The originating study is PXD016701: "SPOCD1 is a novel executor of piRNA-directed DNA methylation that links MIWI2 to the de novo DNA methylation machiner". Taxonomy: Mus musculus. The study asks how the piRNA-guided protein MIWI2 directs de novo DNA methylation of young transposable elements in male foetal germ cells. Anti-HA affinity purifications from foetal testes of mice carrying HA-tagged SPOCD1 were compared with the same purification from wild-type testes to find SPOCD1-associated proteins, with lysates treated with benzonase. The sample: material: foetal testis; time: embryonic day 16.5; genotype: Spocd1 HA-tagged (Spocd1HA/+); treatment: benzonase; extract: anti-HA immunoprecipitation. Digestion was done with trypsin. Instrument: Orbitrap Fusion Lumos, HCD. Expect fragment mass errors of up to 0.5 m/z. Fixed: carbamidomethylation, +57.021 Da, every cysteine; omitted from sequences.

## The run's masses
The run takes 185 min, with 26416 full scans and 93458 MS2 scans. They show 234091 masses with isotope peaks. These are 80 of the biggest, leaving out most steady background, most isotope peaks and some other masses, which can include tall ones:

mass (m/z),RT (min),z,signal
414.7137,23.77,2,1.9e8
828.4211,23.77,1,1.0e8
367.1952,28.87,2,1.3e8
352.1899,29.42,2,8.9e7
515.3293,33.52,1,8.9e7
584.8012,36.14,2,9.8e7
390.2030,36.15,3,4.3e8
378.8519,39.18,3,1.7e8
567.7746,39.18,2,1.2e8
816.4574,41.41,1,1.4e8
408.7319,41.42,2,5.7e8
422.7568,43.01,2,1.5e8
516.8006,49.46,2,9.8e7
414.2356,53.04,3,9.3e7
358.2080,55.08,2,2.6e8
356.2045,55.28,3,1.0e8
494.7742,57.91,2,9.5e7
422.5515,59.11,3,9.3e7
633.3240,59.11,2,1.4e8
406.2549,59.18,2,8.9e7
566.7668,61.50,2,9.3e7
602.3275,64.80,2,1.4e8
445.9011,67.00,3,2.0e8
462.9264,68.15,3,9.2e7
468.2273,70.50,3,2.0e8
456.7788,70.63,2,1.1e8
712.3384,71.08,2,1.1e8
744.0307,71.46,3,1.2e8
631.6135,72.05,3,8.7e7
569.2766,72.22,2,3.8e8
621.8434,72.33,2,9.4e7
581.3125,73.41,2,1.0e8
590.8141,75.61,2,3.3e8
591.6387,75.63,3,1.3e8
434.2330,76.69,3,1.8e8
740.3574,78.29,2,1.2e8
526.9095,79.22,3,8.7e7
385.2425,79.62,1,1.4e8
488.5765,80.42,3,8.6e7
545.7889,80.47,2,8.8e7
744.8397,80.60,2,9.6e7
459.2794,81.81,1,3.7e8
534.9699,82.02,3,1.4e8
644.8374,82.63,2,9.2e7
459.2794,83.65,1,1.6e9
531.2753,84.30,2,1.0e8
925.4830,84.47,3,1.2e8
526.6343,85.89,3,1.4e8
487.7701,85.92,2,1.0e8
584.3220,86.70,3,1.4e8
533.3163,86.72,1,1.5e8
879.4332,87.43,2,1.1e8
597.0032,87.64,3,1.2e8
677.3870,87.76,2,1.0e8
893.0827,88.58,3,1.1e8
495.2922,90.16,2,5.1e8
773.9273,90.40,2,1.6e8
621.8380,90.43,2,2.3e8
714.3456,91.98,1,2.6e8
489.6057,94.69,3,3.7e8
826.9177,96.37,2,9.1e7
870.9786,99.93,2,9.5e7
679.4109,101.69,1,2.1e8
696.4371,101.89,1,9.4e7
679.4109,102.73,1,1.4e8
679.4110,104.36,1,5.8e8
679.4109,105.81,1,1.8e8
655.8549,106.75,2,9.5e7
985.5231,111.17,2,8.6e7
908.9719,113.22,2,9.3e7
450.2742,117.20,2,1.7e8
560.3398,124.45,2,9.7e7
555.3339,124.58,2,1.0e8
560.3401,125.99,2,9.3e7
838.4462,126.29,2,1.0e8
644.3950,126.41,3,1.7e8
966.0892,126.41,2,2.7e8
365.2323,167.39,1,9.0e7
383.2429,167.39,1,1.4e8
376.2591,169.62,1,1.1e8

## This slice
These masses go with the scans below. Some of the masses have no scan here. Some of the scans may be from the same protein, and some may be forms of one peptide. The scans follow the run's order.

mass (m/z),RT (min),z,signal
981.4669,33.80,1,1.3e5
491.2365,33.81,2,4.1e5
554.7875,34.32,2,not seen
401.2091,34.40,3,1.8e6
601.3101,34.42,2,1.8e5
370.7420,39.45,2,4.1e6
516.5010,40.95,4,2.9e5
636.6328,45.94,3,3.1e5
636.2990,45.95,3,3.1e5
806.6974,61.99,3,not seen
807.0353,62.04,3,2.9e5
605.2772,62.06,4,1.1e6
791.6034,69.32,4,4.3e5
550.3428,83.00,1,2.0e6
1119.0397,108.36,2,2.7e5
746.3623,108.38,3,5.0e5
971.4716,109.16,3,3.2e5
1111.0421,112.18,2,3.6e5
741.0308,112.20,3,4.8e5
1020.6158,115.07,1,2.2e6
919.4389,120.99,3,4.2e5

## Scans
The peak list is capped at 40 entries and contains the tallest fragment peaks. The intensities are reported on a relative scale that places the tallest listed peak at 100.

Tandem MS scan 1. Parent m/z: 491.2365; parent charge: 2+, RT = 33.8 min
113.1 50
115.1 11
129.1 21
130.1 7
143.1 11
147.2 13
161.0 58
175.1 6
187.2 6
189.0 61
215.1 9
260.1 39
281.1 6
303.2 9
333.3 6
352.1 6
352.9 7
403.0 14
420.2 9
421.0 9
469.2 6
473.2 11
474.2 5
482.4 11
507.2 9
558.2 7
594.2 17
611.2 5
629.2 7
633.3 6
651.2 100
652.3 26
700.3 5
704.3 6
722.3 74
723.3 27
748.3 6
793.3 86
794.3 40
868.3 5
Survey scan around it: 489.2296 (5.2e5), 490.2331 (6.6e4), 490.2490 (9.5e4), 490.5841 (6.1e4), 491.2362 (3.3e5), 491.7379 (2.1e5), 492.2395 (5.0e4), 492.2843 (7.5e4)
Assignment: GMAAGSSSSVK (high)
Source protein: WT1 transcription factor (Wt1, F6Y2T6)
Peak assignments:
y1 +K: 147.2
y3 +SV: 333.3
y4 +S: 420.2
y5 +S: 507.2
y6 +S: 594.2
y7 +G: 651.2
y8 +A: 722.3
y9 +A: 793.3
b2 +GM: 189.0
b3 +A: 260.1
y1-H2O: 129.1
y7-H2O: 633.3
y8-H2O: 704.3
a2: 161.0
a4: 303.2
precursor-H2O++: 482.4
y7 M+1: 652.3
y8 M+1: 723.3
y9 M+1: 794.3

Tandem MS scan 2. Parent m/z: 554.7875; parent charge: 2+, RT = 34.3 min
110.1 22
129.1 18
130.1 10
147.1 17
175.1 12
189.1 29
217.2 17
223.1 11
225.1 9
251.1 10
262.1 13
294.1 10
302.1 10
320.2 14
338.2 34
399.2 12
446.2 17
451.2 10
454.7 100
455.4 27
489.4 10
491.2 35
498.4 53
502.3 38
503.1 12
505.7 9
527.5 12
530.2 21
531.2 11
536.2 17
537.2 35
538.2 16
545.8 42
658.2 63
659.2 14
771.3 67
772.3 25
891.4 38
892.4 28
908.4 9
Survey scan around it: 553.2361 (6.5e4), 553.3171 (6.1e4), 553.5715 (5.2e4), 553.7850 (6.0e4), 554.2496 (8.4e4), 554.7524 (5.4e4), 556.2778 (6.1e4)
Assignment: LSHLQMHSR (high)
Source protein: WT1 transcription factor (Wt1, F6Y2T6)
Peak assignments:
y1 +R: 175.1
y2 +S: 262.1
y3 +H: 399.2
y4 +M: 530.2
y5 +Q: 658.2
y6 +L: 771.3
y7 +H: 908.4
y7++: 454.7
y8++ +S: 498.4
b3 +LSH: 338.2
b4 +L: 451.2
y7-NH3: 891.4
b3-H2O: 320.2
precursor-H2O++: 545.8
immonium H: 110.1
y5 M+1: 659.2
y6 M+1: 772.3

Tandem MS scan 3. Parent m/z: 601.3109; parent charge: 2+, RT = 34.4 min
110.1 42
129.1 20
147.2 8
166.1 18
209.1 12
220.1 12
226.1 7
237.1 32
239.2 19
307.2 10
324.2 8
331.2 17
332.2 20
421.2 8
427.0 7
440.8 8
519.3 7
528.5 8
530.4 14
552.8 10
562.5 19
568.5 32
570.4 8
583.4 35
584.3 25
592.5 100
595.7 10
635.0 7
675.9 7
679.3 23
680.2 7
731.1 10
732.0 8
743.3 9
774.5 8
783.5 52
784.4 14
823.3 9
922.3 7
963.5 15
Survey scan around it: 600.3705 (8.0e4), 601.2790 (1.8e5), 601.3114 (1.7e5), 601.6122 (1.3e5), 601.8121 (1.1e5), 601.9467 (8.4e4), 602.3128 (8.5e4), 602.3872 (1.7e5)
Assignment: HTGVKPFQCK (fairly high)
Source protein: WT1 transcription factor (Wt1, F6Y2T6)
Peak assignments:
y1 +K: 147.2
y2 +C: 307.2
y5 +PFQ: 679.3
y8 +GVK: 963.5
b2 +HT: 239.2
b9++: 528.5
y1-H2O: 129.1
precursor-H2O++: 592.5
y5 M+1: 680.2

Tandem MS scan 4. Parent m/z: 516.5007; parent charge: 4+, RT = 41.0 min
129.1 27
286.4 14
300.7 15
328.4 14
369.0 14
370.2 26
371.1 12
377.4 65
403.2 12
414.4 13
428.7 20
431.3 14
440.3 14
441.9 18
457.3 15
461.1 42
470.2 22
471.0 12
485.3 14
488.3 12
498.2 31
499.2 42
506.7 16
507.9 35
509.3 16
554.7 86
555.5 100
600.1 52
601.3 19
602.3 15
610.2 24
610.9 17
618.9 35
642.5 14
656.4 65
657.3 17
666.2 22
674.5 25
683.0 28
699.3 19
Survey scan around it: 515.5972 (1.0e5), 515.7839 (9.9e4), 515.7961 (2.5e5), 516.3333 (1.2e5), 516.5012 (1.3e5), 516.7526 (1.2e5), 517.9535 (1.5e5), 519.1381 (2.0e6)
Assignment: REPGCVQQPEQPGDRGPR (high)
Source protein: WT1 transcription factor (Wt1, F6Y2T6)
Peak assignments:
y4: 485.3
y8++: 441.9
y10++ +PE: 554.7
y11++ +Q: 618.9
y12++ +Q: 683.0
b4: 440.3
b6 +CV: 699.3
b7++ +Q: 414.4
a1: 129.1
b5++ or y5++: 300.7
y5 or b5: 600.1

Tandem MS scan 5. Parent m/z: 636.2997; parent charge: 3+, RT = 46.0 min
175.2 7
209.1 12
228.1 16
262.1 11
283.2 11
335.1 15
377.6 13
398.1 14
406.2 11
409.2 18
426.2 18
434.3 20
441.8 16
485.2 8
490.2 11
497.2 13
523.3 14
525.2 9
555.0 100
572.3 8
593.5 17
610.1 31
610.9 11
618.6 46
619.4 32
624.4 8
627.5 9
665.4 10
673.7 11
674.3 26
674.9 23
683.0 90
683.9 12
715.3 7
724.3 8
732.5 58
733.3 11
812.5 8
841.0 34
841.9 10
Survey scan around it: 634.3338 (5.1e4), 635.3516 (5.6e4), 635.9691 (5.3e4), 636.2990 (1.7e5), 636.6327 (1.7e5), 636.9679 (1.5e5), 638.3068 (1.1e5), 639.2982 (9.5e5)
Compared with scan 4, this peptide measures about 156.10 Da lighter. The peaks in common include that scan's y4, y8++, y10++, y11++ and y12++.
Assignment: EPGCVQQPEQPGDRGPR (high)
Source protein: WT1 transcription factor (Wt1, F6Y2T6)
Peak assignments:
y1 +R: 175.2
y4 +RGP: 485.2
y8++: 441.8
y10++ +PE: 555.0
y11++ +Q: 618.6
y12++ +Q: 683.0
y13++ +V: 732.5
y14++ +C: 812.5
y15++ +G: 841.0
y16+++ +P: 593.5
b2-H2O: 209.1
b4-H2O: 426.2
b5-H2O: 525.2

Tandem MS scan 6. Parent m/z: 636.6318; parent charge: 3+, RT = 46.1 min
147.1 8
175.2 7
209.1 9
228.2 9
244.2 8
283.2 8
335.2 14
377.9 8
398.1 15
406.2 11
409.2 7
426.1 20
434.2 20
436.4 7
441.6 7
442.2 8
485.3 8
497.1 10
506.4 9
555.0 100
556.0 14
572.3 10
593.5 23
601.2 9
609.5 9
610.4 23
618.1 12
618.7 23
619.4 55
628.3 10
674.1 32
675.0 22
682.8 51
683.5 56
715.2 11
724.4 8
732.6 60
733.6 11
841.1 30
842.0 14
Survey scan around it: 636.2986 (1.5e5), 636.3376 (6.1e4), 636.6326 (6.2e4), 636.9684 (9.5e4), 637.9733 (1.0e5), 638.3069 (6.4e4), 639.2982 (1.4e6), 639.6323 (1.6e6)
Assignment: EPGCVQQPEQPGDRGPR selected as M+1 (high)
Source protein: WT1 transcription factor (Wt1, F6Y2T6)
Peak assignments:
y1 +R: 175.2
y4 +RGP: 485.3
y7++ +PGD: 377.9
y8++ +Q: 442.2
y9++ +E: 506.4
y10++ +P: 555.0
y11++ +Q: 618.7
y12++ +Q: 682.8
y13++ +V: 732.6
y15++ +GC: 841.1
y16+++ +P: 593.5
b2-H2O: 209.1
b4-H2O: 426.1

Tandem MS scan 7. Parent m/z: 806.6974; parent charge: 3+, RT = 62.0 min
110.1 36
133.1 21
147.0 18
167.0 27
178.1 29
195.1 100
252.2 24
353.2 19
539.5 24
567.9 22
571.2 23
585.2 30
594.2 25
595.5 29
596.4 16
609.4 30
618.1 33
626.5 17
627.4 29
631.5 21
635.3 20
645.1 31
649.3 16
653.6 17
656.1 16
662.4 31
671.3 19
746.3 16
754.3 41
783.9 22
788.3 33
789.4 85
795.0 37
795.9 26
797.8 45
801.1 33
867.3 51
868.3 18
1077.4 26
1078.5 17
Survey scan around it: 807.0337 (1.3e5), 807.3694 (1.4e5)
Assignment: GHGTGYESENHTAPILCGAQYR (fairly high)
Source protein: a variant or close relative of WT1 transcription factor (Wt1, F6Y2T6)
Peak assignments:
y5: 594.2
y6 +C: 754.3
y7 +L: 867.3
y9 +PI: 1077.4
b2 +GH: 195.1
b3 +G: 252.2
b4 +T: 353.2
b8: 789.4
b11++ +ENH: 585.2
b13++ +TA: 671.3
b13-H2O++: 662.4
a2: 167.0
immonium H: 110.1
y7 M+1: 868.3
y9 M+1: 1078.5

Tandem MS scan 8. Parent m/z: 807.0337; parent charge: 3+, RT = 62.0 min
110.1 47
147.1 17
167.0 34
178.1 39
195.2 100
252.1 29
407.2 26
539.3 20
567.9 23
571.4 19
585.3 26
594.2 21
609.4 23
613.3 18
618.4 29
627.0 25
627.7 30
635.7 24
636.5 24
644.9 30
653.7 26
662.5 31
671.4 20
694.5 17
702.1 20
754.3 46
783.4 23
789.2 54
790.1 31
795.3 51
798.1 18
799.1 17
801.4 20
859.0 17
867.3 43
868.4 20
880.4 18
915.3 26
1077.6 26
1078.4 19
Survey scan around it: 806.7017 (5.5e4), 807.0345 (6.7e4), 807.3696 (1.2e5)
Assignment: GHGTGYESENHTAPILCGAQYR selected as M+1 (fairly high)
Source protein: a variant or close relative of WT1 transcription factor (Wt1, F6Y2T6)
Peak assignments:
y5: 594.2
y6 +C: 754.3
y7 +L: 867.3
y9 +PI: 1077.6
y9++: 539.3
y15++: 859.0
b2 +GH: 195.2
b3 +G: 252.1
b7: 702.1
b8 +S: 789.2
b11++ +ENH: 585.3
b12++ +T: 635.7
b13++ +A: 671.4
b13-H2O++: 662.5
a2: 167.0
immonium H: 110.1
b8 M+1: 790.1
y7 M+1: 868.4
y9 M+1: 1078.4

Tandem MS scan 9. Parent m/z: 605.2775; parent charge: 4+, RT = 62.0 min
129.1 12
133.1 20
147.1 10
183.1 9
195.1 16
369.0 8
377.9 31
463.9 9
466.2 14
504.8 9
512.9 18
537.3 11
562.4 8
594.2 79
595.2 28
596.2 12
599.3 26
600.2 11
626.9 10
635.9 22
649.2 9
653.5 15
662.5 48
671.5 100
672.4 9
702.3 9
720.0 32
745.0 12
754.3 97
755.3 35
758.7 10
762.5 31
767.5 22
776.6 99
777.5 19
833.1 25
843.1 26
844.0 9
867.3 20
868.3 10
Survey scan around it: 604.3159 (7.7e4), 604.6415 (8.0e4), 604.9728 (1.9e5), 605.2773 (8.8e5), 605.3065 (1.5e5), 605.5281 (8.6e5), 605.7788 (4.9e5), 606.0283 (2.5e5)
Same neutral mass as scan 7, at another charge and at about the same time. Shared peaks include that scan's b2, b13++, y5, y6 and y7.
Assignment: GHGTGYESENHTAPILCGAQYR (fairly high)
Source protein: a variant or close relative of WT1 transcription factor (Wt1, F6Y2T6)
Peak assignments:
y3 +QYR: 466.2
y4 +A: 537.3
y5 +G: 594.2
y6 +C: 754.3
y6++: 377.9
y7 +L: 867.3
b2 +GH: 195.1
b7: 702.3
b12++: 635.9
b13++ +A: 671.5
b14++ +P: 720.0
b15++ +I: 776.6
b16++ +L: 833.1
b12-H2O++: 626.9
b13-H2O++: 662.5
b15-H2O++: 767.5
y5 M+1: 595.2
y6 M+1: 755.3
y7 M+1: 868.3

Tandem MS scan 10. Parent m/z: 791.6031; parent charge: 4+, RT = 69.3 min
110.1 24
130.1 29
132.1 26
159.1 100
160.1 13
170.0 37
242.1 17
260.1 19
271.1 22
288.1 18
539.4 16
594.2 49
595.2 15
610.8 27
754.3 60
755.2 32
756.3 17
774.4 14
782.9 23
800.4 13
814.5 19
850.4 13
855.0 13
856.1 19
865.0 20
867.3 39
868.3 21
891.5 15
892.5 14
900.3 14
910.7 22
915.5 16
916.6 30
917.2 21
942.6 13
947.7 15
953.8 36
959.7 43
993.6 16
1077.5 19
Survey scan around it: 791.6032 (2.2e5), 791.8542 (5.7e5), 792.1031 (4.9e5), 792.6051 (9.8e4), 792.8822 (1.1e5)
Assignment: WTEGQSNHGTGYESENHTAPILCGAQYR (fairly high)
Source protein: WT1 transcription factor (Wt1, F6Y2T6)
Peak assignments:
y2++ +YR: 170.0
y5 +GAQ: 594.2
y6 +C: 754.3
y7 +L: 867.3
y9 +PI: 1077.5
y9++: 539.4
y23+++: 855.0
y25+++ +GQ: 916.6
y26+++ +E: 959.7
b2 +WT: 288.1
b25+++: 900.3
a2: 260.1
immonium H: 110.1
immonium W: 159.1
y5 M+1: 595.2
y6 M+1: 755.2
y7 M+1: 868.3

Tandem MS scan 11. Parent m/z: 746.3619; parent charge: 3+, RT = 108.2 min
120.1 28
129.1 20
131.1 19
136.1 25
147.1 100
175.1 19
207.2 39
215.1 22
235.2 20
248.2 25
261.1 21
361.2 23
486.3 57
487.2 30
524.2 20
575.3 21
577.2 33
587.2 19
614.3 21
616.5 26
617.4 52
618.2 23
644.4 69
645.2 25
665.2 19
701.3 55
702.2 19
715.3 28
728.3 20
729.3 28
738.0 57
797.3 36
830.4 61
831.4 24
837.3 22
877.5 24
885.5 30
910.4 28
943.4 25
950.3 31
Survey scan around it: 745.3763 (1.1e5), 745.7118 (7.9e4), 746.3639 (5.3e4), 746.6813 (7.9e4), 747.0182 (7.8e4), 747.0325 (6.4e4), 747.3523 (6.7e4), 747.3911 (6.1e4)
Assignment: M[Oxidation]FPNAPYLPSCLESQPTIR (high)
Source protein: WT1 transcription factor (Wt1, F6Y2T6)
Peak assignments:
y1 +R: 175.1
y4 +PTI: 486.3
y5 +Q: 614.3
y6 +S: 701.3
y7 +E: 830.4
y8 +L: 943.4
y11++ +PSC: 644.4
b5: 577.2
b7 +PY: 837.3
b8 +L: 950.3
b9++ +P: 524.2
immonium F: 120.1
immonium Y: 136.1
y6 M+1: 702.2
y7 M+1: 831.4

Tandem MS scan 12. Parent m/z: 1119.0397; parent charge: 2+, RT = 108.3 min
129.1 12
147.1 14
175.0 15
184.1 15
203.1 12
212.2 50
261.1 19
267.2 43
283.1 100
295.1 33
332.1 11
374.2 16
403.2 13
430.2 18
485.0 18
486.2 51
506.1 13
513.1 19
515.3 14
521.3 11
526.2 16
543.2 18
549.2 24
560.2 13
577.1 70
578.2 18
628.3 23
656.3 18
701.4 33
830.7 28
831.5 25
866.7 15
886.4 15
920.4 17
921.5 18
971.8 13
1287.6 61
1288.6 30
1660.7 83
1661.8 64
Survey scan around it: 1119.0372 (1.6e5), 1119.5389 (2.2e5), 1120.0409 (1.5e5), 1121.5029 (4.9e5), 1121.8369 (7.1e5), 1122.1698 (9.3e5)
Same neutral mass as scan 11, at another charge and at about the same time. Shared peaks include that scan's b5, y1, y4 and y6.
Assignment: M[Oxidation]FPNAPYLPSCLESQPTIR (fairly high)
Source protein: WT1 transcription factor (Wt1, F6Y2T6)
Peak assignments:
y1 +R: 175.0
y4 +PTI: 486.2
y6 +SQ: 701.4
y11: 1287.6
y14 +PYL: 1660.7
y15++ +A: 866.7
y17++ +PN: 971.8
b2 +M[Oxidation]F: 295.1
b4 +PN: 506.1
b5 +A: 577.1
b5-NH3: 560.2
b6-H2O: 656.3
a2: 267.2
a5: 549.2
b5 M+1: 578.2
y11 M+1: 1288.6
y14 M+1: 1661.8

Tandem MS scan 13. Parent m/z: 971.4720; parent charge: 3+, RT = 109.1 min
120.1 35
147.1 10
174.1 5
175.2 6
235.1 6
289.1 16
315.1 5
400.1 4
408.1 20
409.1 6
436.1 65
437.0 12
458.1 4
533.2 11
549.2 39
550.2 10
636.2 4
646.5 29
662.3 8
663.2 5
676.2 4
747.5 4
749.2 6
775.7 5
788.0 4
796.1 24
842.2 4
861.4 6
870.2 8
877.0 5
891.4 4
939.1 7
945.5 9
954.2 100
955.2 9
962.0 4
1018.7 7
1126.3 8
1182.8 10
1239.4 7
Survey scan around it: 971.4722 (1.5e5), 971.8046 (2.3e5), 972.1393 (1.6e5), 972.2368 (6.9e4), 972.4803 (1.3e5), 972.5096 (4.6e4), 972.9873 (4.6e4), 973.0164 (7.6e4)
Assignment: [Acetyl]-MDFLLSQEPASTCVPEPASQHTLRR (high)
Source protein: WT1 transcription factor (Wt1, F6Y2T6)
Peak assignments:
y1 +R: 175.2
y9++: 533.2
y11++ +PE: 646.5
y15++: 870.2
y17++ +PA: 954.2
y18++ +E: 1018.7
y20++ +SQ: 1126.3
y21++ +L: 1182.8
y22++ +L: 1239.4
b1 +[Acetyl]-M: 174.1
b2 +D: 289.1
b3 +F: 436.1
b4 +L: 549.2
b5 +L: 662.3
b6 +S: 749.2
a3: 408.1
immonium F: 120.1
b3 M+1: 437.0
b4 M+1: 550.2

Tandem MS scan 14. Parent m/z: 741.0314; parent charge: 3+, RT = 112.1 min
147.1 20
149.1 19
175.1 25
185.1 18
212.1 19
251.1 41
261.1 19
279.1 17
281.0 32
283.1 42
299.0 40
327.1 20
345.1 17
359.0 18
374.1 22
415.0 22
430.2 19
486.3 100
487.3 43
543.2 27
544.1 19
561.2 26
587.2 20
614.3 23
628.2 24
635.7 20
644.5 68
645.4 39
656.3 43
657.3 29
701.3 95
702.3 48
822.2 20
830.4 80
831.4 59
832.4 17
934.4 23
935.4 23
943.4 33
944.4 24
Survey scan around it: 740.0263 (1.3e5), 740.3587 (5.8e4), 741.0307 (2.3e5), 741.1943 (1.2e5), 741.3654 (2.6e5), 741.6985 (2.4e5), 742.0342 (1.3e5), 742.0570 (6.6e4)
Compared with scan 11, this peptide measures about 15.99 Da lighter. The peaks in common include that scan's y1, y4, y5, y6, y7, y8 and y11++. Shifted by that mass: that scan's b5 to 561.2, b8 to 934.4.
Assignment: MFPNAPYLPSCLESQPTIR (high)
Source protein: WT1 transcription factor (Wt1, F6Y2T6)
Peak assignments:
y1 +R: 175.1
y4 +PTI: 486.3
y5 +Q: 614.3
y6 +S: 701.3
y7 +E: 830.4
y8 +L: 943.4
y11++ +PSC: 644.5
b2 +MF: 279.1
b5 +PNA: 561.2
b8 +PYL: 934.4
b2-H2O: 261.1
a2: 251.1
b5-H2O or y9-H2O++: 543.2
y4 M+1: 487.3
y6 M+1: 702.3
y8 M+1: 944.4

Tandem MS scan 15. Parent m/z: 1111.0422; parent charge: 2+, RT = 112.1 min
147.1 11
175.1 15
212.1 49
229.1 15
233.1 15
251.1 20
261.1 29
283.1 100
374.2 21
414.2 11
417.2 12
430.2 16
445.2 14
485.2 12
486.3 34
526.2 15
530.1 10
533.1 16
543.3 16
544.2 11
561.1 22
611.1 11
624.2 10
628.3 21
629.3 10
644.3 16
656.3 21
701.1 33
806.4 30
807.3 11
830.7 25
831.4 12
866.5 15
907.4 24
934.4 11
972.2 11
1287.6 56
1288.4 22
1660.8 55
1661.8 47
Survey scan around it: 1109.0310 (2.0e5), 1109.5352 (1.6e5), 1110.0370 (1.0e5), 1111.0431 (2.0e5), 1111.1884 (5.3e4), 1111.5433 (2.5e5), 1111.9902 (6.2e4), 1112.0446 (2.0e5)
The same neutral mass as scan 14, in a different charge state and at about the same time. Recurring here: scan 14's b5, b8, y1, y4 and y11++.
Assignment: MFPNAPYLPSCLESQPTIR (fairly high)
Source protein: WT1 transcription factor (Wt1, F6Y2T6)
Peak assignments:
y1 +R: 175.1
y4 +PTI: 486.3
y11: 1287.6
y11++: 644.3
y12++ +L: 701.1
y14 +PY: 1660.8
y14++: 831.4
y15++ +A: 866.5
y17++ +PN: 972.2
b5: 561.1
b8 +PYL: 934.4
b2-H2O: 261.1
a2: 251.1
b5-H2O or y9-H2O++: 543.3
y11 M+1: 1288.4
y14 M+1: 1661.8

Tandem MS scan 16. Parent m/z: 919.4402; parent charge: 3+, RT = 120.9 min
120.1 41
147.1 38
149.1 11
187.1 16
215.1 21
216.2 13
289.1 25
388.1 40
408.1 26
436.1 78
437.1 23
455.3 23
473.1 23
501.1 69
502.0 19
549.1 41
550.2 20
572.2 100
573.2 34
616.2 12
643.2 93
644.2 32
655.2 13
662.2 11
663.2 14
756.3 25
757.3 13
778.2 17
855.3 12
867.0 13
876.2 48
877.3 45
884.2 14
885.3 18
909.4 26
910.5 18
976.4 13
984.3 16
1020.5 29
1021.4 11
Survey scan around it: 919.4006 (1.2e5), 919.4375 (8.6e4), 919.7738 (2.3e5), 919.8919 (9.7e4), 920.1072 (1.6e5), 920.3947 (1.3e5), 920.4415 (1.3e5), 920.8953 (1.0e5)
Against scan 13, the neutral mass is about 156.10 Da lighter. Shared peaks include that scan's b2, b3, b4 and b5. Shifted by that mass, divided by the ion's charge: scan 13's y9++ to 455.3 (y8++ here), y17++ to 876.2 (y16++ here).
Assignment: [Acetyl]-MDFLLSQEPASTCVPEPASQHTLR (fairly high)
Source protein: WT1 transcription factor (Wt1, F6Y2T6)
Peak assignments:
y8: 909.4
y8++: 455.3
y16++: 876.2
b2 +[Acetyl]-MD: 289.1
b3 +F: 436.1
b4 +L: 549.1
b5 +L: 662.2
y9-H2O: 1020.5
y16-H2O++: 867.0
a3: 408.1
immonium F: 120.1
b3 M+1: 437.1
b4 M+1: 550.2
y8 M+1: 910.5
y9-H2O M+1: 1021.4

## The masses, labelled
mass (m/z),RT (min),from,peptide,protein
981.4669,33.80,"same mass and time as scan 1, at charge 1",GMAAGSSSSVK,Wt1
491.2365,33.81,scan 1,GMAAGSSSSVK,Wt1
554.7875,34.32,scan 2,LSHLQMHSR,Wt1
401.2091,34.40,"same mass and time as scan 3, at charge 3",HTGVKPFQCK,Wt1
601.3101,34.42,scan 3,HTGVKPFQCK,Wt1
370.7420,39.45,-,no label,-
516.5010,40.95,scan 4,REPGCVQQPEQPGDRGPR,Wt1
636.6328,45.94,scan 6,EPGCVQQPEQPGDRGPR selected as M+1,Wt1
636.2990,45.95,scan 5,EPGCVQQPEQPGDRGPR,Wt1
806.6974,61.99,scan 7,GHGTGYESENHTAPILCGAQYR,a variant or close relative of Wt1
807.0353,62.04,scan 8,GHGTGYESENHTAPILCGAQYR selected as M+1,a variant or close relative of Wt1
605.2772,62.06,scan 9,GHGTGYESENHTAPILCGAQYR,a variant or close relative of Wt1
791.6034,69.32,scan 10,WTEGQSNHGTGYESENHTAPILCGAQYR,Wt1
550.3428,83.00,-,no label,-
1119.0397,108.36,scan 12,M[Oxidation]FPNAPYLPSCLESQPTIR,Wt1
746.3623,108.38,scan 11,M[Oxidation]FPNAPYLPSCLESQPTIR,Wt1
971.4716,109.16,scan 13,[Acetyl]-MDFLLSQEPASTCVPEPASQHTLRR,Wt1
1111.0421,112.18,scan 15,MFPNAPYLPSCLESQPTIR,Wt1
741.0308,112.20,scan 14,MFPNAPYLPSCLESQPTIR,Wt1
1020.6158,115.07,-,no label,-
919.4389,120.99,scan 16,[Acetyl]-MDFLLSQEPASTCVPEPASQHTLR,Wt1

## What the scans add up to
- Scans 1, 2, 3, 4, 5, 6, 7, 8, 9, 10, 11, 12, 13, 14, 15 and 16: 10 peptides of WT1 transcription factor (Wt1, F6Y2T6) or of its close relatives.